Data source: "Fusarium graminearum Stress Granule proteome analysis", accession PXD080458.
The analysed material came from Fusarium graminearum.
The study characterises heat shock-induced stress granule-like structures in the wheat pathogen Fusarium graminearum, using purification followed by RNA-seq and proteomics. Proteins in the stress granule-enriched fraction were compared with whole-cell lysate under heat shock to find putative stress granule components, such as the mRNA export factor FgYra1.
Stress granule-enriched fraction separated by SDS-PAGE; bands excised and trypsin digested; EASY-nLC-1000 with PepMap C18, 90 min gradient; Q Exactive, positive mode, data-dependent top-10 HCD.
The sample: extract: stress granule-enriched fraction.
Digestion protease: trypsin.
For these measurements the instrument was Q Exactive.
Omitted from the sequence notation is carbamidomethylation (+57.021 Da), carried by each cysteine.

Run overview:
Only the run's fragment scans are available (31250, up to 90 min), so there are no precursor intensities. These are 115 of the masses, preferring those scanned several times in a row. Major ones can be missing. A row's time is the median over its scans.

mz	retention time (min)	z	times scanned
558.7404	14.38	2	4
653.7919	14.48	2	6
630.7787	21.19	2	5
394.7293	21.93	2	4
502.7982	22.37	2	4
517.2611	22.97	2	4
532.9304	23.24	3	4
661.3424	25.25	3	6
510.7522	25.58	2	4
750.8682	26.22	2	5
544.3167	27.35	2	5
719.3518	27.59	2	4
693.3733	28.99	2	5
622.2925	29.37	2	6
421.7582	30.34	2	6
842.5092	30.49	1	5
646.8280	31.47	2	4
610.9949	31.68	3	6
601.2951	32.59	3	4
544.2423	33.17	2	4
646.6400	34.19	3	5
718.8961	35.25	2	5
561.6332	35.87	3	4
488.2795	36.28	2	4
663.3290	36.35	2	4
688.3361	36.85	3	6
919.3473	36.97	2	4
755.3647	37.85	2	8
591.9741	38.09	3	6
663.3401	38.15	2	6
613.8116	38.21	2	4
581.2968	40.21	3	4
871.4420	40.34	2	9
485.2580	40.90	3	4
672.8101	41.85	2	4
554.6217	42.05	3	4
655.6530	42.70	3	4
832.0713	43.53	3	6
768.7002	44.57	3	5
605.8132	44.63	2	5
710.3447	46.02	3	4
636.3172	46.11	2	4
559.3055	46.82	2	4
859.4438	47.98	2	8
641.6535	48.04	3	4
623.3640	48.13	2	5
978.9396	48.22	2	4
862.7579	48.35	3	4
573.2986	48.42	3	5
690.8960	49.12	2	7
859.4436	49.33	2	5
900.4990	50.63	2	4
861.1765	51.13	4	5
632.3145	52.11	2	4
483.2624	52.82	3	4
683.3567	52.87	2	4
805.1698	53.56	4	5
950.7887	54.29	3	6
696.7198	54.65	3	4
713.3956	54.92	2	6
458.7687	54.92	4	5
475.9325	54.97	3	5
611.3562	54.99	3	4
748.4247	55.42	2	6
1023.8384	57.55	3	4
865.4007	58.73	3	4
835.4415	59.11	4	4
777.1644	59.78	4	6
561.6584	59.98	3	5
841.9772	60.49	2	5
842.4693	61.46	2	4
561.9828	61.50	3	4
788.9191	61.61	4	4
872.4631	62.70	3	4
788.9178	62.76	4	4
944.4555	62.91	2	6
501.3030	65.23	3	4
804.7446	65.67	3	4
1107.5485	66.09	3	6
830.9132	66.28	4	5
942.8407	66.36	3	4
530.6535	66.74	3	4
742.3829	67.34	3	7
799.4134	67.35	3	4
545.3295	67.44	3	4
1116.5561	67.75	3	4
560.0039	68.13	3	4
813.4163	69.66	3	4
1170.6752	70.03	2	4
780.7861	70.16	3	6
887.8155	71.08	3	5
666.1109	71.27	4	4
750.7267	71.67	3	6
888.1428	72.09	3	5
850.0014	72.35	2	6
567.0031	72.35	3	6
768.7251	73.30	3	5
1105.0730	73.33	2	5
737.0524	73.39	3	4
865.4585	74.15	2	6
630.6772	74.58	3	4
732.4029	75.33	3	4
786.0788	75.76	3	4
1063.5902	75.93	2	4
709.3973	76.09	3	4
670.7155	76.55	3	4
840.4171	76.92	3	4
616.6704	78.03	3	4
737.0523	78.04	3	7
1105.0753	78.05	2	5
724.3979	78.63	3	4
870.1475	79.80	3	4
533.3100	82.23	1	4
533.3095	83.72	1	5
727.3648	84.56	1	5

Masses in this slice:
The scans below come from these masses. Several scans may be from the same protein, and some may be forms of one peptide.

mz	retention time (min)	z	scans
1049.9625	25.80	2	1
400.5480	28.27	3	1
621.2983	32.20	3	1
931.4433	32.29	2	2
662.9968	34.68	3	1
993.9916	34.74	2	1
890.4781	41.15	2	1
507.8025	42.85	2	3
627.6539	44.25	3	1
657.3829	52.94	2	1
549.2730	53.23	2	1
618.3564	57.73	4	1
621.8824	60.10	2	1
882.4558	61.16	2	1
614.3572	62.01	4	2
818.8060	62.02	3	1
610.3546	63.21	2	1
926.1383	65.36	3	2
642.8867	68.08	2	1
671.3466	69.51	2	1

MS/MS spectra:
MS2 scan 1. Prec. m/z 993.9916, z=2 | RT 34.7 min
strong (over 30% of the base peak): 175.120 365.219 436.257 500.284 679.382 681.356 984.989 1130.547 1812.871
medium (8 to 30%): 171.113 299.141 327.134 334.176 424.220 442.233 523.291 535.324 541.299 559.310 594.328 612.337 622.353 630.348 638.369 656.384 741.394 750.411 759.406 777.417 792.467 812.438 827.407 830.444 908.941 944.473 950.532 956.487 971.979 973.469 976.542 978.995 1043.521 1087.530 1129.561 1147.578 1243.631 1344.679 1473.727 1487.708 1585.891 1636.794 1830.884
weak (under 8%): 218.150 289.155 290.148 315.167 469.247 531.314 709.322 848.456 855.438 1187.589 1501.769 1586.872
Best hit: VAYYETLSSTSERPIDR
Certainty: 0.99
Protein: AB hydrolase-1 domain-containing protein (FUG_LOCUS402510, A0A4E9E572, Gibberella zeae)
Peak annotations: y1 = 175.120; b16 = 1812.871; prec-H2O^2+ = 984.989; y4 = 500.284; y10-NH3 = 1130.547; y12^2+ = 681.356; b13 = 1487.708; b3 = 334.176; y12-NH3 = 1344.679; int YY-CO = 299.141; y15^2+ = 908.941; y11-NH3 = 1243.631; y14^2+ = 827.407; y13-NH3 = 1473.727; y9-NH3 = 1043.521; y5 = 656.384; int YY = 327.134; y5-H2O = 638.369; y10-H2O = 1129.561; y10 = 1147.578; b2 = 171.113; y14-NH3 = 1636.794; y8-NH3 = 956.487; y7-NH3 = 855.438; y2 = 290.148; b6-H2O = 709.322

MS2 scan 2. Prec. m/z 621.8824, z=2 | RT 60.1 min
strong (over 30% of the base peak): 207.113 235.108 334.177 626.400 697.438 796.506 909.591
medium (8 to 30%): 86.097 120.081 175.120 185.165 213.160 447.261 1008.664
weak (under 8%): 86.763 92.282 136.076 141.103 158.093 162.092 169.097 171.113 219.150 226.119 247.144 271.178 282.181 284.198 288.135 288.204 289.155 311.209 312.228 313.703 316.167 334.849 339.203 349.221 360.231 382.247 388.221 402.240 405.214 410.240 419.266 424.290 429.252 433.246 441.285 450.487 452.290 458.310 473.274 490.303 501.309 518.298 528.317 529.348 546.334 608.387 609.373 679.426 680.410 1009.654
Best hit: SFVLVAPAGLLR
Certainty: 0.99
Protein: AB hydrolase-1 domain-containing protein (FUG_LOCUS402510, A0A4E9E572, Gibberella zeae)
Peak annotations: y7 = 697.438; b2 = 235.108; y8 = 796.506; y6 = 626.400; b3 = 334.177; a2 = 207.113; y9 = 909.591; b4 = 447.261; int VL = 213.160; y1 = 175.120; int VL-CO = 185.165; y10 = 1008.664; immonium F = 120.081; immonium L/I = 86.097; y6^2+ = 313.703; y6-NH3 = 609.373; b4-H2O = 429.252; b3-H2O = 316.167; int VAPA = 339.203; int FV-CO = 219.150; y5 = 529.348; int VLV = 312.228; a4 = 419.266; y4 = 458.310; y7-NH3 = 680.410; y7^2+ = 349.221; int PAGLL = 452.290; int FV = 247.144; b5 = 546.334; int PAG = 226.119; int LVA = 284.198; b5-H2O = 528.317; int FVL = 360.231; int AP = 169.097; y2 = 288.204; y2-NH3 = 271.178; int VA = 171.113; y4-NH3 = 441.285; int AP-CO = 141.103; y1-NH3 = 158.093

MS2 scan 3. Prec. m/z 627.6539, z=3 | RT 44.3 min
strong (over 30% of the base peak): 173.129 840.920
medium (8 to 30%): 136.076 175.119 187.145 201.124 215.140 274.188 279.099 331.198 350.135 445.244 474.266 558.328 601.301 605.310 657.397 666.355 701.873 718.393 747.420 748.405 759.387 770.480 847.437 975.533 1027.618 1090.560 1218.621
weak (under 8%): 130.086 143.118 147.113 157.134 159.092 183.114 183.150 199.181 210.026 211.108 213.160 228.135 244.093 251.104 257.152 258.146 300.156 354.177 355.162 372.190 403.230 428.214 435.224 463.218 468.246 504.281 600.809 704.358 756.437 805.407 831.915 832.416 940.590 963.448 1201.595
Best hit: TVYDALQDKEIMAEVR
Certainty: 0.99
Protein: Mannitol-1-phosphate 5-dehydrogenase (FUG_LOCUS18584, A0A2H3GMK9, Gibberella zeae)
Peak annotations: a2 = 173.129; y14^2+ = 840.920; int YDA = 350.135; y9 = 1090.560; immonium Y = 136.076; y7 = 847.437; b2 = 201.124; y2 = 274.188; y5 = 605.310; y10 = 1218.621; int YD = 279.099; y6 = 718.393; y13^2+ = 759.387; y12^2+ = 701.873; y8 = 975.533; y4 = 474.266; y1 = 175.119; y11^2+ = 666.355; y10-NH3^2+ = 601.301; y10-NH3 = 1201.595; b2-H2O = 183.114; int QDK = 372.190; y14-H2O^2+ 13C = 832.416; int KE = 258.146; int YDAL = 463.218; int QD = 244.093; y3 = 403.230; int YD-CO = 251.104; y10-H2O^2+ = 600.809; int DALQ = 428.214; int DAL = 300.156; y14-H2O^2+ = 831.915

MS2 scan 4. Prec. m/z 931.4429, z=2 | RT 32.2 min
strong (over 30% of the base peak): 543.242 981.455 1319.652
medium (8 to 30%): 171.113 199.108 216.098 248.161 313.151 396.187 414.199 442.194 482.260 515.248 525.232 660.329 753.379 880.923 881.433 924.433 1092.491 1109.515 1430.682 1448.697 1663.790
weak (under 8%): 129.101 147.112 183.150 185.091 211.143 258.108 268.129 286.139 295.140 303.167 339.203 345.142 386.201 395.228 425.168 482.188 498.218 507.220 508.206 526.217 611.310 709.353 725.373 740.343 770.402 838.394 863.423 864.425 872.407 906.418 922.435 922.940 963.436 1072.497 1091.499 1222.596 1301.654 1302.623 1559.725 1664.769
Best hit: TPSQEPIQGPSEESFTK
Certainty: 0.99
Protein: AB hydrolase-1 domain-containing protein (FUG_LOCUS402510, A0A4E9E572, Gibberella zeae)
Peak annotations: y12 = 1319.652; y9 = 981.455; b5 = 543.242; b4 = 414.199; y8 = 924.433; y10-NH3 = 1092.491; y10 = 1109.515; int PSQE = 442.194; b8 = 881.433; y13 = 1448.697; b2 = 199.108; a2 = 171.113; y15 = 1663.790; b4-H2O = 396.187; y4 = 482.260; b5-H2O = 525.232; y12^2+ = 660.329; int SQ = 216.098; a5 = 515.248; y2 = 248.161; y16^2+ = 880.923; int PSQ = 313.151; y13-H2O = 1430.682; b7 = 753.379; int SQE = 345.142; int PIQ = 339.203; y11 = 1222.596; y5 = 611.310; prec-NH3^2+ = 922.940; y12-NH3 = 1302.623; int PSQ-H2O = 295.140; int QE = 258.108; y10-H2O = 1091.499; y9-H2O = 963.436; b3-H2O = 268.129; prec-H2O^2+ = 922.435; y3 = 395.228; b5-NH3 = 526.217; int PI-CO = 183.150; y6 = 740.343; a4 = 386.201; y1 = 147.112; int PS = 185.091; y1-H2O = 129.101; b3 = 286.139; y14-NH3 = 1559.725; y16-NH3^2+ = 872.407; b8-H2O 13C = 864.425; int PI = 211.143; b8-H2O = 863.423; y8-H2O = 906.418

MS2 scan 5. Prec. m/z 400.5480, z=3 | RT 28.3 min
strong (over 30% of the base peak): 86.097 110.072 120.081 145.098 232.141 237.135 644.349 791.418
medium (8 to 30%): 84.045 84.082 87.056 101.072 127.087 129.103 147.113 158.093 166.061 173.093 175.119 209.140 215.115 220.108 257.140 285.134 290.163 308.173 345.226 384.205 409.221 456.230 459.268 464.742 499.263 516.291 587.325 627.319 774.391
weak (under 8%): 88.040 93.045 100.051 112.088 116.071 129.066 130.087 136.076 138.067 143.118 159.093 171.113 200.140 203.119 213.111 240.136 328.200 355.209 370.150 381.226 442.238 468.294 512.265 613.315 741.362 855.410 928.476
Best hit: TAVHFGAGNIGR
Certainty: 0.99
Protein: Mannitol-1-phosphate 5-dehydrogenase (FUG_LOCUS18584, A0A2H3GMK9, Gibberella zeae)
Peak annotations: immonium H = 110.072; y8 = 791.418; a2 = 145.098; immonium L/I = 86.097; immonium F = 120.081; y2 = 232.141; y7 = 644.349; int VH = 237.135; y1 = 175.119; y9^2+ = 464.742; y3 = 345.226; int AVH = 308.173; y5 = 516.291; int HF = 285.134; b2 = 173.093; int GA-CO = 101.072; y8-NH3 = 774.391; int HF-CO = 257.140; y7-NH3 = 627.319; y4 = 459.268; int VHF = 384.205; y9-NH3^2+ = 456.230; int VH-CO = 209.140; immonium N = 87.056; y2-NH3 = 215.115; b4 = 409.221; y6 = 587.325; y1-NH3 = 158.093; y5-NH3 = 499.263; int AV-CO = 143.118; a4 = 381.226; y4-NH3 = 442.238; y3-NH3 = 328.200; b9 = 855.410; b6 = 613.315; y9 = 928.476; int AV = 171.113; int GA = 129.066; immonium R-NH3 = 112.088

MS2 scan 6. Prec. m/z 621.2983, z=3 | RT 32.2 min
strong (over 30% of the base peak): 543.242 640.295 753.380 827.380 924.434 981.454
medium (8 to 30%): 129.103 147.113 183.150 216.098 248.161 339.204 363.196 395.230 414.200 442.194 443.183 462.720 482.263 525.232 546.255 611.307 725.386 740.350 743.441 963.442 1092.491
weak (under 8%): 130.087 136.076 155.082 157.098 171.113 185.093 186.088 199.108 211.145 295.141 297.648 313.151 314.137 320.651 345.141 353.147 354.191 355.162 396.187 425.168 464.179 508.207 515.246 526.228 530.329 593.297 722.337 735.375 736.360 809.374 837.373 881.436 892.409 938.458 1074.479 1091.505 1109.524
The same neutral mass as scan 4, in a different charge state and at about the same time. Recurring here: scan 4's y2, y3, y4, y5, y6, y8, y9 and y10.
Best hit: TPSQEPIQGPSEESFTK
Certainty: 0.98
Protein: AB hydrolase-1 domain-containing protein (FUG_LOCUS402510, A0A4E9E572, Gibberella zeae)
Peak annotations: b5 = 543.242; y9 = 981.454; b7 = 753.380; y7 = 827.380; b6 = 640.295; y8 = 924.434; y5 = 611.307; y4 = 482.263; y10-NH3 = 1092.491; y8^2+ = 462.720; y6 = 740.350; int PSQE = 442.194; b5-H2O = 525.232; int PI-CO = 183.150; b4 = 414.200; y2 = 248.161; a7 = 725.386; y1-H2O = 129.103; y1 = 147.113; y10-H2O^2+ = 546.255; int PIQ = 339.204; y3 = 395.230; int SQ = 216.098; y9-H2O = 963.442; int PS = 185.093; b7-H2O = 735.375; int PS-CO = 157.098; b2 = 199.108; a2 = 171.113; int PSQ = 313.151; y6-H2O = 722.337; a5 = 515.246; y7-H2O = 809.374; y5-H2O = 593.297; int PSQ-H2O = 295.141; y1-NH3 = 130.087; b4-H2O = 396.187; int GP = 155.082; y10 = 1109.524; b9 = 938.458; y10-H2O = 1091.505; int PI = 211.145; b7-NH3 = 736.360; int QG = 186.088; b8 = 881.436; int QEP = 355.162; int PSE = 314.137; int SQE = 345.141

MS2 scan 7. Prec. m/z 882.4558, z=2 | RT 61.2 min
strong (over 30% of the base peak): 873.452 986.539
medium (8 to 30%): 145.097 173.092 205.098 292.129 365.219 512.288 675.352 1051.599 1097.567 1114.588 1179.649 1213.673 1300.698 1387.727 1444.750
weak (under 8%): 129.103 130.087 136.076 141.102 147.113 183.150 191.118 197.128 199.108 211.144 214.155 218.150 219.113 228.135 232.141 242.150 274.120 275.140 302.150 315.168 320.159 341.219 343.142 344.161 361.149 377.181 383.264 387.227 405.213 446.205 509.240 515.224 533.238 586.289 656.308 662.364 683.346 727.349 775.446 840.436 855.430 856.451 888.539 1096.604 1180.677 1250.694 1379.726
Best hit: TAFGSSVQLPTYFFAK
Certainty: 0.99
Protein: Mitochondrial oxaloacetate transport protein (FUG_LOCUS465475, A0A4U9ES36, Gibberella zeae)
Peak annotations: y7 = 873.452; y8 = 986.539; y9 = 1114.588; y4 = 512.288; a2 = 145.097; y9-NH3 = 1097.567; b2 = 173.092; y10 = 1213.673; y3 = 365.219; y12 = 1387.727; y13 = 1444.750; y5 = 675.352; y11 = 1300.698; int FGS = 292.129; int FG = 205.098; int PTYF = 509.240; int LP-CO = 183.150; int FGS-H2O = 274.120; int PTYFF = 656.308; int PTYFFA = 727.349; int QL = 242.150; y1-H2O = 129.103; b3 = 320.159; y2 = 218.150; int LP = 211.144; b5-H2O = 446.205; int VQ = 228.135; y1-NH3 = 130.087; immonium Y = 136.076; int VQL = 341.219; b4 = 377.181; int PT = 199.108; b6-H2O = 533.238; int SVQ = 315.168; b3-H2O = 302.150; int AF = 219.113; int QL-CO = 214.155; int AF-CO = 191.118; y1 = 147.113

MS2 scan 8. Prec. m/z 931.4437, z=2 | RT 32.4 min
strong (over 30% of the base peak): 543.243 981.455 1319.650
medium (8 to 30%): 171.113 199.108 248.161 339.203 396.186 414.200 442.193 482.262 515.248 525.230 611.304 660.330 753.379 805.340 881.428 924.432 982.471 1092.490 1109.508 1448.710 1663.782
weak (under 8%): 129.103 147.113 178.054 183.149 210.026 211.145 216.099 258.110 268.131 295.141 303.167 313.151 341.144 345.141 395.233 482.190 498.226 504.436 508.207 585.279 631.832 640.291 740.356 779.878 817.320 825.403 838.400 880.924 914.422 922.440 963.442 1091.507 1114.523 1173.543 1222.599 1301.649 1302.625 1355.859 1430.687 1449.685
Same neutral mass as scan 6, in a different charge state and at about the same time. Shared peaks include that scan's y2, y3, y4, y5, y6, y8, y9 and y10.
Best hit: TPSQEPIQGPSEESFTK
Certainty: 0.99
Protein: AB hydrolase-1 domain-containing protein (FUG_LOCUS402510, A0A4E9E572, Gibberella zeae)
Peak annotations: y12 = 1319.650; y9 = 981.455; b5 = 543.243; y8 = 924.432; y10-NH3 = 1092.490; b4 = 414.200; int PSQE = 442.193; y10 = 1109.508; b5-H2O = 525.230; y12^2+ = 660.330; b2 = 199.108; y16^2+ 13C = 881.428; a2 = 171.113; y15 = 1663.782; b7 = 753.379; y4 = 482.262; int PIQ = 339.203; y2 = 248.161; y5 = 611.304; b4-H2O = 396.186; a5 = 515.248; y12-H2O = 1301.649; y16^2+ = 880.924; y11 = 1222.599; int PSQ = 313.151; int SQ = 216.099; int SQE = 345.141; y3 = 395.233; y13-H2O = 1430.687; prec-H2O^2+ = 922.440; y9-H2O = 963.442; y10-H2O = 1091.507; y12-NH3 = 1302.625; y1-H2O = 129.103; int QE = 258.110; b3-H2O = 268.131; y6 = 740.356; y1 = 147.113; int PSQ-H2O = 295.141; int PI-CO = 183.149; int PI = 211.145; b6 = 640.291; y14-H2O^2+ = 779.878

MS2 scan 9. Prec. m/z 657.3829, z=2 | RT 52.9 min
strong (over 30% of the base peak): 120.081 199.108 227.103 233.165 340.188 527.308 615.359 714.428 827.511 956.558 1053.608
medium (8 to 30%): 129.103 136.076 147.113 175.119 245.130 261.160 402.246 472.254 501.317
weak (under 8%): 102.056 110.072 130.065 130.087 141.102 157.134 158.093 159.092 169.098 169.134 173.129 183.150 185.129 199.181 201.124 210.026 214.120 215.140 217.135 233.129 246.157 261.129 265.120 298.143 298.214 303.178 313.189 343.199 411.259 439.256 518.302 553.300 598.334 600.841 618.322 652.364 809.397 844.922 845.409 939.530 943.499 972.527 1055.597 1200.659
Best hit: IFPELVNVVQR
Certainty: 0.99
Protein: Mannitol-1-phosphate 5-dehydrogenase (FUG_LOCUS18584, A0A2H3GMK9, Gibberella zeae)
Peak annotations: y9 = 1053.608; y7 = 827.511; int PE = 227.103; immonium F = 120.081; y5 = 615.359; a2 = 233.165; y6 = 714.428; y9^2+ = 527.308; int PEL = 340.188; y8 = 956.558; int PE-CO = 199.108; y1 = 175.119; y3 = 402.246; b2 = 261.160; y4 = 501.317; int FP = 245.130; int PELV = 439.256; y2 = 303.178; y10^2+ = 600.841; int PELVNV = 652.364; y9-H2O^2+ = 518.302; int PELVN = 553.300; int FP-CO = 217.135; y1-NH3 = 158.093; y8-NH3 = 939.530; immonium E = 102.056; int VN = 214.120; y5-NH3 = 598.334; int VNV = 313.189

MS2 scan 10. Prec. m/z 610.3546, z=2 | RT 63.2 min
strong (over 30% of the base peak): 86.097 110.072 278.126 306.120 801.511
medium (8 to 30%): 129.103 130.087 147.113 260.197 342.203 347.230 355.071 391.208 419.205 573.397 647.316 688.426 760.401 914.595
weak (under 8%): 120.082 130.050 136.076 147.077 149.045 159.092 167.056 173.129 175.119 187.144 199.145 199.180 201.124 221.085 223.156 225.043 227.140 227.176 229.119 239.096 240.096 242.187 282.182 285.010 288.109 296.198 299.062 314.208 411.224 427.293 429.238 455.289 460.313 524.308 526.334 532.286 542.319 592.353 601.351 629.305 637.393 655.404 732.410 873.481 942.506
Best hit: none found

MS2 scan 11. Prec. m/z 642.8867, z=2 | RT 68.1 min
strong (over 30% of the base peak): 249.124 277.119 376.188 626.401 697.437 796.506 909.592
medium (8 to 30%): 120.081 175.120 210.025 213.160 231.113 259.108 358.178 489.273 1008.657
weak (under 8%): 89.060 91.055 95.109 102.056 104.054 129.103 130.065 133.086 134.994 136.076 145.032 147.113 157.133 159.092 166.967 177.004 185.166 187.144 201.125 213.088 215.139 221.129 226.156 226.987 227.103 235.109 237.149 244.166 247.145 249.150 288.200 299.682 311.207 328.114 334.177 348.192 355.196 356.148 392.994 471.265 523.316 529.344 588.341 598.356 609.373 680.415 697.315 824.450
Relative to scan 2, the neutral mass is about 42.01 Da heavier. The peaks in common include scan 2's y1, y2, y5, y6, y7, y8, y9 and y10. Shifted by that mass: that scan's b2 to 277.119, b3 to 376.188, b4 to 489.273, b5 to 588.341.
Best hit: [Acetyl]-SFVLVAPAGLLR
Certainty: 0.80
Protein: AB hydrolase-1 domain-containing protein (FUG_LOCUS402510, A0A4E9E572, Gibberella zeae), if the peptide is right
Peak annotations: b2 = 277.119; a2 = 249.124; y9 = 909.592; y8 = 796.506; y7 = 697.437; b3 = 376.188; y6 = 626.401; immonium F = 120.081; y10 = 1008.657; b2-H2O = 259.108; b4 = 489.273; y1 = 175.120; b3-H2O = 358.178; int VL = 213.160; a3 = 348.192; a1 = 102.056; y6-NH3 = 609.373; int VL-CO = 185.166; int FV = 247.145; y7-NH3 = 680.415; b5 = 588.341; b4-H2O = 471.265; y5 = 529.344; y2 = 288.200

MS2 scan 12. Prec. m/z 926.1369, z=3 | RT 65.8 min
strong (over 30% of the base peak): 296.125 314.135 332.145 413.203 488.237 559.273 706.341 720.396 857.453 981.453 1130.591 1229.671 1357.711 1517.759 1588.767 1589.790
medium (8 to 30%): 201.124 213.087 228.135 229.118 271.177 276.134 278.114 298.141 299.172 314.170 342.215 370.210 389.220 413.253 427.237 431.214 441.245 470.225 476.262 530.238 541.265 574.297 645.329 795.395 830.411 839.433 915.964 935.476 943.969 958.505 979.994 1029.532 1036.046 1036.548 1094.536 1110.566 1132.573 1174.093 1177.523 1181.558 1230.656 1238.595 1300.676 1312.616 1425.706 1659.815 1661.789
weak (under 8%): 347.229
Best hit: [Acetyl]-STTVGAFIAGGIAACGAVTATHPFETVK
Certainty: 0.99
Protein: Mitochondrial oxaloacetate transport protein (FUG_LOCUS465475, A0A4U9ES36, Gibberella zeae)
Peak annotations: b3-H2O = 314.135; b4-H2O = 413.203; b5 = 488.237; y6 = 720.396; b6 = 559.273; y10 = 1130.591; y13 = 1357.711; y14 = 1517.759; y15 = 1588.767; y11 = 1229.671; b3 = 332.145; y7 = 857.453; b7 = 706.341; y16 = 1659.815; b4 = 431.214; y9 = 1029.532; y8 = 958.505; int IAGG = 299.172; y16^2+ = 830.411; y21^2+ 13C = 1036.548; y19^2+ = 943.969; int VGA = 228.135; int GAFI = 389.220; b2-H2O = 213.087; int TV = 201.124; y19-NH3^2+ = 935.476; b6-H2O = 541.265; y12 = 1300.676; int GAF = 276.134; b5-H2O = 470.225; y21^2+ = 1036.046; y7-H2O = 839.433; y4 = 476.262; y3 = 347.229

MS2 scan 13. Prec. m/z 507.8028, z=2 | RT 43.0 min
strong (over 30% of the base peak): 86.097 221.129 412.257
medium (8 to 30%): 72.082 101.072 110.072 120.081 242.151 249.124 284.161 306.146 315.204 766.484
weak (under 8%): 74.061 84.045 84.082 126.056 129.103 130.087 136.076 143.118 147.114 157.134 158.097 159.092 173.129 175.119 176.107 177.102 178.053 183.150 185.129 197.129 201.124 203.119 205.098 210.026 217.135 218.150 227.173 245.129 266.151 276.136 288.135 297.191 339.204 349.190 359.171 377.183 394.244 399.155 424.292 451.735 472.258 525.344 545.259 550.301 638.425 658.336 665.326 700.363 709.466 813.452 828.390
Best hit: TFGALLPPAK
Certainty: 0.99
Protein: AB hydrolase-1 domain-containing protein (FUG_LOCUS402510, A0A4E9E572, Gibberella zeae)
Peak annotations: a2 = 221.129; y4 = 412.257; immonium L/I = 86.097; immonium F = 120.081; y8 = 766.484; b2 = 249.124; b3 = 306.146; int GAL = 242.151; y3 = 315.204; a1 = 74.061; y1-H2O = 129.103; y5 = 525.344; int FG-CO = 177.102; y4-H2O = 394.244; int AL-CO = 157.134; y1 = 147.114; immonium K-NH3 = 84.082; y6 = 638.425; y1-NH3 = 130.087; y7 = 709.466; y2-NH3 = 201.124; int FGA = 276.136; int PPA = 266.151; int FG = 205.098; y2 = 218.150; a4 = 349.190; b4-H2O = 359.171; int AL = 185.129; b5-H2O = 472.258; b4 = 377.183; b3-H2O = 288.135; y3-H2O = 297.191

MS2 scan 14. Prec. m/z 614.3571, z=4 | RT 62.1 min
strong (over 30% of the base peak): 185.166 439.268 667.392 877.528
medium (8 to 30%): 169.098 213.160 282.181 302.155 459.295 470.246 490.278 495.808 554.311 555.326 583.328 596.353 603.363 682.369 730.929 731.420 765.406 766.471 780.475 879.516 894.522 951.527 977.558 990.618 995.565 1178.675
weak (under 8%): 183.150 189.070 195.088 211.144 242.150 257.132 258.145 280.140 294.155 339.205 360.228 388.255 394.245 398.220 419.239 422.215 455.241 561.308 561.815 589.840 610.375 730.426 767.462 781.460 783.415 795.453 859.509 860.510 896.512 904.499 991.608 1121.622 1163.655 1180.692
Best hit: VLFIHGVQTPALGMLPLAHALQK
Certainty: 0.99
Protein: AB hydrolase-1 domain-containing protein (FUG_LOCUS402510, A0A4E9E572, Gibberella zeae)
Peak annotations: y8 = 877.528; a2 = 185.166; b6 = 667.392; y8^2+ = 439.268; int PA = 169.098; y5 = 596.353; b2 = 213.160; b9-H2O = 977.558; int PLAHAL = 603.363; y11 = 1178.675; int PLAHA = 490.278; y9 = 990.618; b8 = 894.522; int LGM = 302.155; b7 = 766.471; y4 = 459.295; y7 = 780.475; int PALGML = 583.328; int PALGM = 470.246; int PAL = 282.181; b9 = 995.565; y9^2+ = 495.808; y14^2+ 13C = 730.929; y11^2+ = 589.840; y8-NH3 = 860.510; b11 = 1163.655; b3 = 360.228; y21^2+ = 1121.622; y14^2+ = 730.426; int GM = 189.070; y3 = 388.255; int LP-CO = 183.150; y2-NH3 = 258.145; int HGVQ = 422.215; int PLAH = 419.239; int PALG = 339.205; int HGV = 294.155; b5 = 610.375; int HG = 195.088; int FIH = 398.220; int AHA = 280.140; int FIHG = 455.241; int LQ = 242.150; int LP = 211.144

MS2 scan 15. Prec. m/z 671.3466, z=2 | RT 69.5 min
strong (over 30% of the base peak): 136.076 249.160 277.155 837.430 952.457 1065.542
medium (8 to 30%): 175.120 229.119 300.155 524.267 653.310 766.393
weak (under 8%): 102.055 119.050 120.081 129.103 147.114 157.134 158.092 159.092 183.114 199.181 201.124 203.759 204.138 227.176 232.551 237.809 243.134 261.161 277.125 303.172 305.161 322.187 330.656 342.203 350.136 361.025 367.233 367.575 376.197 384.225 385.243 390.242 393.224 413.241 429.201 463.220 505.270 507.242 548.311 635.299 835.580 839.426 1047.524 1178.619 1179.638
Best hit: YLLDAIEMAFR
Certainty: 0.99
Protein: Mannitol-1-phosphate 5-dehydrogenase (FUG_LOCUS18584, A0A2H3GMK9, Gibberella zeae)
Peak annotations: immonium Y = 136.076; a2 = 249.160; y9 = 1065.542; y8 = 952.457; b2 = 277.155; y7 = 837.430; y5 = 653.310; y6 = 766.393; y4 = 524.267; y1 = 175.120; int LDA = 300.155; int LD = 229.119; int LD-CO = 201.124; y10 = 1178.619; immonium F = 120.081; y3 = 393.224; int LL-CO = 199.181; int LLD = 342.203; y2-NH3 = 305.161; int LLDA = 413.241; y2 = 322.187; y4-NH3 = 507.242; int IE = 243.134; y3-NH3 = 376.197; int DAIE = 429.201; b3 = 390.242; y9-H2O = 1047.524; y1-NH3 = 158.092; b4 = 505.270; int LL = 227.176; y5-H2O = 635.299; immonium E = 102.055

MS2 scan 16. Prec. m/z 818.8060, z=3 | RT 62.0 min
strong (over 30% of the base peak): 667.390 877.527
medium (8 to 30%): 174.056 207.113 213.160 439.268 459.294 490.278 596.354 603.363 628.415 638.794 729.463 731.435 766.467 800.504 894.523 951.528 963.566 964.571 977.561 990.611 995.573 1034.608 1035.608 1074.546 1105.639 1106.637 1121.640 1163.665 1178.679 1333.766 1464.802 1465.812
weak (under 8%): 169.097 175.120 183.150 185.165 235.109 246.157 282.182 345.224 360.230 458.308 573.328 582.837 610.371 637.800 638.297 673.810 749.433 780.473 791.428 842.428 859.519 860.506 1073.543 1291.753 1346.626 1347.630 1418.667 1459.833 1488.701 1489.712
Same neutral mass as scan 14, in a different charge state and at about the same time. Recurring here: scan 14's b11, y4, y5, y7, y8, y8^2+, y9 and y11.
Best hit: VLFIHGVQTPALGMLPLAHALQK
Certainty: 0.99
Protein: AB hydrolase-1 domain-containing protein (FUG_LOCUS402510, A0A4E9E572, Gibberella zeae)
Peak annotations: y8 = 877.527; b6 = 667.390; b13 = 1333.766; b9 = 995.573; b11 = 1163.665; y11 = 1178.679; int PLAHA = 490.278; y8^2+ = 439.268; b9-H2O = 977.561; int PLAHAL = 603.363; b7 = 766.467; y9 = 990.611; b8 = 894.523; y5 = 596.354; b2 = 213.160; y4 = 459.294; b14 13C = 1465.812; b14 = 1464.802; y10 = 1121.640; a2 = 185.165; b3 = 360.230; int PA = 169.097; b5 = 610.371; y8-NH3 = 860.506; y7 = 780.473; y14 = 1459.833; y12 = 1291.753; int PAL = 282.182; b11-H2O^2+ = 573.328

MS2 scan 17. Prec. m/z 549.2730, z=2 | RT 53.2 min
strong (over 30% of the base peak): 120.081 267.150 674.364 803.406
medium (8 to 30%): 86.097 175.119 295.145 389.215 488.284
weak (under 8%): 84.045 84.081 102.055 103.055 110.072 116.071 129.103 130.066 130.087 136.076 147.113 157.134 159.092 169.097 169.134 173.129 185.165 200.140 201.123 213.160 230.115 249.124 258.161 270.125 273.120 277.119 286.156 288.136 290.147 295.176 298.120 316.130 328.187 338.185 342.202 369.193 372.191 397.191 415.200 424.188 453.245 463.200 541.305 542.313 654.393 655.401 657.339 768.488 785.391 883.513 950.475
Best hit: FFEWVVDR
Certainty: 0.99
Protein: Mannitol-1-phosphate 5-dehydrogenase (FUG_LOCUS18584, A0A2H3GMK9, Gibberella zeae)
Peak annotations: immonium F = 120.081; a2 = 267.150; y6 = 803.406; y5 = 674.364; y1 = 175.119; y4 = 488.284; b2 = 295.145; y3 = 389.215; y7 = 950.475; y6-H2O = 785.391; int FE = 277.119; immonium W = 159.092; y2 = 290.147; y2-NH3 = 273.120; int EW = 316.130; int FE-CO = 249.124; b3 = 424.188; int EW-H2O = 298.120; int EWV = 415.200; y3-NH3 = 372.191; int EWV-H2O = 397.191; int WV = 286.156; int EW-CO = 288.136; immonium E = 102.055; int WV-CO = 258.161; immonium E-H2O = 84.045; int FEW = 463.200; y5-NH3 = 657.339

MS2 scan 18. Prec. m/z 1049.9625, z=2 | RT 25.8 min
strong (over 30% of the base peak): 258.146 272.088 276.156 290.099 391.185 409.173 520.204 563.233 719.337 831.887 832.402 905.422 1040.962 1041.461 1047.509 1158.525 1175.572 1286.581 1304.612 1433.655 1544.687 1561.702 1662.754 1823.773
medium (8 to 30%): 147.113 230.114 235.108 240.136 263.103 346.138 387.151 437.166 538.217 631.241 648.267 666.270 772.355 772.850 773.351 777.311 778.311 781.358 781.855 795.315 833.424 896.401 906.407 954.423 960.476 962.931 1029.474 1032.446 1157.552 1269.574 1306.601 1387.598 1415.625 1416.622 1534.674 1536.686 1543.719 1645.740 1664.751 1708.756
Best hit: SSDFTQEEQSQLRGDDEK
Certainty: 0.99
Protein: AB hydrolase-1 domain-containing protein (FUG_LOCUS402510, A0A4E9E572, Gibberella zeae)
Peak annotations: b3 = 290.099; y12 = 1433.655; y2 = 276.156; prec-NH3^2+ = 1041.461; y11 = 1304.612; b16 = 1823.773; y9 = 1047.509; y2-H2O = 258.146; y10 = 1175.572; y7 = 832.402; y15^2+ = 905.422; y13 = 1561.702; b3-H2O = 272.088; y3 = 391.185; y14^2+ = 831.887; y10-NH3 = 1158.525; y13-NH3 = 1544.687; y6 = 719.337; y5 = 563.233; y14 = 1662.754; b5-H2O = 520.204; y11-H2O = 1286.581; prec-H2O^2+ = 1040.962; a4 = 409.173; y12-NH3 = 1416.622; b5 = 538.217; y1 = 147.113; y12-H2O = 1415.625; b15 = 1708.756; y13-NH3^2+ 13C = 773.351; b7 = 795.315; b13 = 1536.686; y13-H2O = 1543.719; y8 = 960.476; b4 = 437.166; y16^2+ = 962.931; y13-NH3^2+ = 772.850; int DF-CO = 235.108; y13^2+ 13C = 781.855; y13-H2O^2+ = 772.355; y14-NH3 = 1645.740; y13^2+ = 781.358; y10-H2O = 1157.552; y16-NH3^2+ = 954.423; int TQ = 230.114; b6-H2O = 648.267; int QEE = 387.151; b7-H2O = 777.311; int DF = 263.103; b6 = 666.270; y15-H2O^2+ = 896.401

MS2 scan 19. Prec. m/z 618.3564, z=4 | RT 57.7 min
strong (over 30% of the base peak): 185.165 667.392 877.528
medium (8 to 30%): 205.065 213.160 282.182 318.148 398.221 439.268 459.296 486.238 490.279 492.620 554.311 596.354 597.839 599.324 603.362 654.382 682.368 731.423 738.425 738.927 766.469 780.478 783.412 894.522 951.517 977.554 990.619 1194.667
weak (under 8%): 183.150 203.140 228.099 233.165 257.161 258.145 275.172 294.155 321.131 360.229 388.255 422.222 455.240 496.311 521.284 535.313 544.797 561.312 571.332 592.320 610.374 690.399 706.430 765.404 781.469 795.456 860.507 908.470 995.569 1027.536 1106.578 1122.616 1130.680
Compared with scan 14, the neutral mass is about 16.00 Da heavier. The peaks in common include that scan's b9, y3, y4, y5, y7, y8, y8^2+ and y9. Shifted by that mass, divided by the ion's charge: scan 14's y11 to 1194.667, y11^2+ to 597.839, y14^2+ to 738.425.
Best hit: VLFIHGVQTPALGM[Oxidation]LPLAHALQK
Certainty: 0.99
Protein: AB hydrolase-1 domain-containing protein (FUG_LOCUS402510, A0A4E9E572, Gibberella zeae)
Peak annotations: y8 = 877.528; a2 = 185.165; b6 = 667.392; b2 = 213.160; y14^2+ 13C = 738.927; y8^2+ = 439.268; y14^2+ = 738.425; b8 = 894.522; y5 = 596.354; y9 = 990.619; y12^2+ = 654.382; b7 = 766.469; int LGM[Oxidation] = 318.148; int PLAHAL = 603.362; int GM[Oxidation] = 205.065; b9-H2O = 977.554; y4 = 459.296; y11^2+ = 597.839; int PALGM[Oxidation]L = 599.324; y14^3+ = 492.620; y11 = 1194.667; y7 = 780.478; int PAL = 282.182; int FIH = 398.221; int PLAHA = 490.279; int PALGM[Oxidation] = 486.238; y3 = 388.255; int HGV = 294.155; y14-CH4SO^2+ = 706.430; y2-NH3 = 258.145; y2 = 275.172; b5 = 610.374; b9 = 995.569; b3 = 360.229; y2-H2O = 257.161; int FIHG = 455.240; y8-NH3 = 860.507

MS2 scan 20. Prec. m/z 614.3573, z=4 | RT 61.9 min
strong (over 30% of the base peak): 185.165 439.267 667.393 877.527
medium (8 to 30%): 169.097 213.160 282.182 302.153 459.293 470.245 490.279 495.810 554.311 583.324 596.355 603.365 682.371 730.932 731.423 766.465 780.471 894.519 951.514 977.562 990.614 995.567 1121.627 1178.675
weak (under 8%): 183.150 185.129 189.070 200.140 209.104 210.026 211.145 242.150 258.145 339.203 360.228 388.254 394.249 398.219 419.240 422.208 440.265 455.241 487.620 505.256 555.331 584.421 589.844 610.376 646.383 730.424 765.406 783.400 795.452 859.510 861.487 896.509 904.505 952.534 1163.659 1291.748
Same precursor as scan 14 and at about the same time. Recurring here: scan 14's y8, y8^2+, y9, y9^2+, y11, y11^2+, y14^2+ and y21^2+.
Best hit: VLFIHGVQTPALGMLPLAHALQK
Certainty: 0.99
Protein: AB hydrolase-1 domain-containing protein (FUG_LOCUS402510, A0A4E9E572, Gibberella zeae)
Peak annotations: y8 = 877.527; y8^2+ = 439.267; a2 = 185.165; b6 = 667.393; int PA = 169.097; b2 = 213.160; b7 = 766.465; y5 = 596.355; b8 = 894.519; int PLAHA = 490.279; int PLAHAL = 603.365; y9 = 990.614; int LGM = 302.153; b9-H2O = 977.562; y4 = 459.293; int PAL = 282.182; y21^2+ = 1121.627; y11 = 1178.675; int PALGM = 470.245; y7 = 780.471; int PALGML = 583.324; y9^2+ = 495.810; b9 = 995.567; y14^2+ 13C = 730.932; int LP-CO = 183.150; int GM = 189.070; y14^2+ = 730.424; y12^2+ = 646.383; y11^2+ = 589.844; b11 = 1163.659; int LQ = 242.150; int PALG = 339.203; b5 = 610.376; int LP = 211.145; y3 = 388.254; int AH = 209.104; b3 = 360.228; int FIH = 398.219; int PLAH = 419.240; int FIHG = 455.241; y12 = 1291.748; y2-NH3 = 258.145; int AL = 185.129

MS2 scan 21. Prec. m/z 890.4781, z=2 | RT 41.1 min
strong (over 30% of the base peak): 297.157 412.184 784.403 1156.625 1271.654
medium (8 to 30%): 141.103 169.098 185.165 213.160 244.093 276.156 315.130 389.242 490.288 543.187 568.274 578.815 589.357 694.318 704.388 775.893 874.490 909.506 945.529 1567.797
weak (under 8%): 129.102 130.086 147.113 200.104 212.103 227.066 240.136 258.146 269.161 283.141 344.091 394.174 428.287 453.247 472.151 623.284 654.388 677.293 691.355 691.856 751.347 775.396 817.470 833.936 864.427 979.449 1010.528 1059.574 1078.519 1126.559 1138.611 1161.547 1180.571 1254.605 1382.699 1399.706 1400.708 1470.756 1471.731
Best hit: IVPAQDPNAGLDVTLEK
Certainty: 0.99
Protein: Mannitol-1-phosphate 5-dehydrogenase (FUG_LOCUS18584, A0A2H3GMK9, Gibberella zeae)
Peak annotations: y11 = 1156.625; int PAQD = 412.184; y15^2+ = 784.403; int PAQ = 297.157; y12 = 1271.654; int PA = 169.098; y8 = 874.490; a2 = 185.165; y4 = 490.288; int PA-CO = 141.103; y5 = 589.357; y15 = 1567.797; y11^2+ = 578.815; y6 = 704.388; int PNAGLD = 568.274; int QD = 244.093; y15-NH3^2+ = 775.893; y9 = 945.529; y2 = 276.156; b2 = 213.160; int AQD = 315.130; y3 = 389.242; y10 = 1059.574; y13-NH3 = 1382.699; y1 = 147.113; y14 = 1470.756; int AQ = 200.104; y13-H2O^2+ 13C = 691.856; y7 = 817.470; y2-H2O = 258.146; y13 13C = 1400.708; y11-H2O = 1138.611; y1-H2O = 129.102; y13 = 1399.706; int PN = 212.103; y13-H2O^2+ = 691.355; int PNA = 283.141; y1-NH3 = 130.086; y15-H2O^2+ = 775.396; int PAQDPN = 623.284; int PNAGL = 453.247; y16^2+ = 833.936

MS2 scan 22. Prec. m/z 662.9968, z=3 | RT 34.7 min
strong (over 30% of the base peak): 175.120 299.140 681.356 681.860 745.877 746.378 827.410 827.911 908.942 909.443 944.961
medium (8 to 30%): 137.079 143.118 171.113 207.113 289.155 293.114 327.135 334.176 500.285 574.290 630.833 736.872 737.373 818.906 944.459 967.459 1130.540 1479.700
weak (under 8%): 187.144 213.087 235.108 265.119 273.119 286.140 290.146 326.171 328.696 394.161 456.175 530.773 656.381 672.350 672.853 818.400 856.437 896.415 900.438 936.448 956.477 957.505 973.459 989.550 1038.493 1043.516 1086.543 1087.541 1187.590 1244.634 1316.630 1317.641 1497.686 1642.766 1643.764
The same neutral mass as scan 1, in a different charge state and at about the same time. Shared peaks include that scan's b3, y1, y2, y4, y5, y12^2+, y14^2+ and y15^2+.
Best hit: VAYYETLSSTSERPIDR
Certainty: 0.99
Protein: AB hydrolase-1 domain-containing protein (FUG_LOCUS402510, A0A4E9E572, Gibberella zeae)
Peak annotations: y14^2+ 13C = 827.911; y14^2+ = 827.410; y13^2+ 13C = 746.378; b8-H2O = 909.443; y13^2+ = 745.877; y12^2+ 13C = 681.860; y12^2+ = 681.356; y1 = 175.120; y15^2+ = 908.942; int YY-CO = 299.140; y16^2+ 13C = 944.961; y10^2+ = 574.290; a2 = 143.118; y13-H2O^2+ 13C = 737.373; b2 = 171.113; y11^2+ = 630.833; y16^2+ = 944.459; y13-H2O^2+ = 736.872; y4 = 500.285; y10-NH3 = 1130.540; b3 = 334.176; int YE = 293.114; int YY = 327.135; int AY-CO = 207.113; y9^2+ = 530.773; y9-NH3 = 1043.516; int YE-CO = 265.119; y12-H2O^2+ 13C = 672.853; int AY = 235.108; y5^2+ = 328.696; y12-H2O^2+ = 672.350; y5 = 656.381; y8-NH3 = 956.477; int YYE = 456.175; y14-H2O^2+ = 818.400; y2-NH3 = 273.119; int YET = 394.161; y2 = 290.146; int PID = 326.171

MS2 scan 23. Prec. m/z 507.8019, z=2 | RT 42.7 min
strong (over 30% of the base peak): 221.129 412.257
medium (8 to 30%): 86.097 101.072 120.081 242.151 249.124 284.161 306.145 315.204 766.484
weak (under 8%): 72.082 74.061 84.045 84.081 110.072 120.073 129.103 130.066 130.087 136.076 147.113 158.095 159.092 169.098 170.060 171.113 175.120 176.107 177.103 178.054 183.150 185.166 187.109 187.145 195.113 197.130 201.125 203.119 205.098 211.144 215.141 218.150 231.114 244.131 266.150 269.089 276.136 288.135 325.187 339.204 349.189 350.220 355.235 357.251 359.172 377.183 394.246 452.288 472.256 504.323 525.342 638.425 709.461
The same precursor as scan 13 and at about the same time. Shared peaks include scan 13's y1, y2, y3, y4, y5, y6, y7 and y8.
Best hit: TFGALLPPAK
Certainty: 0.99
Protein: AB hydrolase-1 domain-containing protein (FUG_LOCUS402510, A0A4E9E572, Gibberella zeae)
Peak annotations: a2 = 221.129; y4 = 412.257; immonium L/I = 86.097; immonium F = 120.081; y8 = 766.484; b2 = 249.124; y3 = 315.204; b3 = 306.145; int GAL = 242.151; a1 = 74.061; y1 = 147.113; y5 = 525.342; y4-H2O = 394.246; int FG-CO = 177.103; y1-H2O = 129.103; int FG = 205.098; immonium K-NH3 = 84.081; int FGA = 276.136; y6 = 638.425; y1-NH3 = 130.087; int PPA = 266.150; y7 = 709.461; b4 = 377.183; int LP = 211.144; y2-NH3 = 201.125; b3-H2O = 288.135; b5-H2O = 472.256; int LP-CO = 183.150; y2 = 218.150; y7^2+ = 355.235; b4-H2O = 359.172; int PP = 195.113; b2-H2O = 231.114; a4 = 349.189; int PA = 169.098

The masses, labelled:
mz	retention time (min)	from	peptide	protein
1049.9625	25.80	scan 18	SSDFTQEEQSQLRGDDEK	AB hydrolase-1 domain-containing protein (A0A4E9E572)
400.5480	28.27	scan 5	TAVHFGAGNIGR	Mannitol-1-phosphate 5-dehydrogenase (A0A2H3GMK9)
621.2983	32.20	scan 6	TPSQEPIQGPSEESFTK	AB hydrolase-1 domain-containing protein (A0A4E9E572)
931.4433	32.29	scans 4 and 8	TPSQEPIQGPSEESFTK	AB hydrolase-1 domain-containing protein (A0A4E9E572)
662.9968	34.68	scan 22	VAYYETLSSTSERPIDR	AB hydrolase-1 domain-containing protein (A0A4E9E572)
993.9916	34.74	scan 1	VAYYETLSSTSERPIDR	AB hydrolase-1 domain-containing protein (A0A4E9E572)
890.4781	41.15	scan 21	IVPAQDPNAGLDVTLEK	Mannitol-1-phosphate 5-dehydrogenase (A0A2H3GMK9)
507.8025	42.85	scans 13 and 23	TFGALLPPAK	AB hydrolase-1 domain-containing protein (A0A4E9E572)
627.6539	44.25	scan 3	TVYDALQDKEIMAEVR	Mannitol-1-phosphate 5-dehydrogenase (A0A2H3GMK9)
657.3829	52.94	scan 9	IFPELVNVVQR	Mannitol-1-phosphate 5-dehydrogenase (A0A2H3GMK9)
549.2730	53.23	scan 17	FFEWVVDR	Mannitol-1-phosphate 5-dehydrogenase (A0A2H3GMK9)
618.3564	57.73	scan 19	VLFIHGVQTPALGM[Oxidation]LPLAHALQK	AB hydrolase-1 domain-containing protein (A0A4E9E572)
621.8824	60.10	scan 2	SFVLVAPAGLLR	AB hydrolase-1 domain-containing protein (A0A4E9E572)
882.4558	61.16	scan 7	TAFGSSVQLPTYFFAK	Mitochondrial oxaloacetate transport protein (A0A4U9ES36)
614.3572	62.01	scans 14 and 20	VLFIHGVQTPALGMLPLAHALQK	AB hydrolase-1 domain-containing protein (A0A4E9E572)
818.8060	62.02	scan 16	VLFIHGVQTPALGMLPLAHALQK	AB hydrolase-1 domain-containing protein (A0A4E9E572)
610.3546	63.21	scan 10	no label	-
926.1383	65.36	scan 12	[Acetyl]-STTVGAFIAGGIAACGAVTATHPFETVK	Mitochondrial oxaloacetate transport protein (A0A4U9ES36)
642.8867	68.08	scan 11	[Acetyl]-SFVLVAPAGLLR (uncertain)	AB hydrolase-1 domain-containing protein (A0A4E9E572), if the peptide is right
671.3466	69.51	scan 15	YLLDAIEMAFR	Mannitol-1-phosphate 5-dehydrogenase (A0A2H3GMK9)

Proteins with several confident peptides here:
- Scans 1, 2, 4, 6, 8, 13, 14, 16, 18, 19, 20, 22 and 23: 6 peptides of AB hydrolase-1 domain-containing protein (FUG_LOCUS402510, A0A4E9E572, Gibberella zeae). These scans cover residues 17-43, 52-91 and 162-191 of its 322 residues. Scan 11 may belong here too.
- Scans 3, 5, 9, 15, 17 and 21: 6 peptides of Mannitol-1-phosphate 5-dehydrogenase (FUG_LOCUS18584, A0A2H3GMK9, Gibberella zeae). These scans cover residues 4-15, 165-189, 238-253, 327-337 and 375-385 of its 393 residues.
- Scans 7 and 12: 2 peptides of Mitochondrial oxaloacetate transport protein (FUG_LOCUS465475, A0A4U9ES36, Gibberella zeae). These scans cover residues 2-29 and 182-197 of its 310 residues.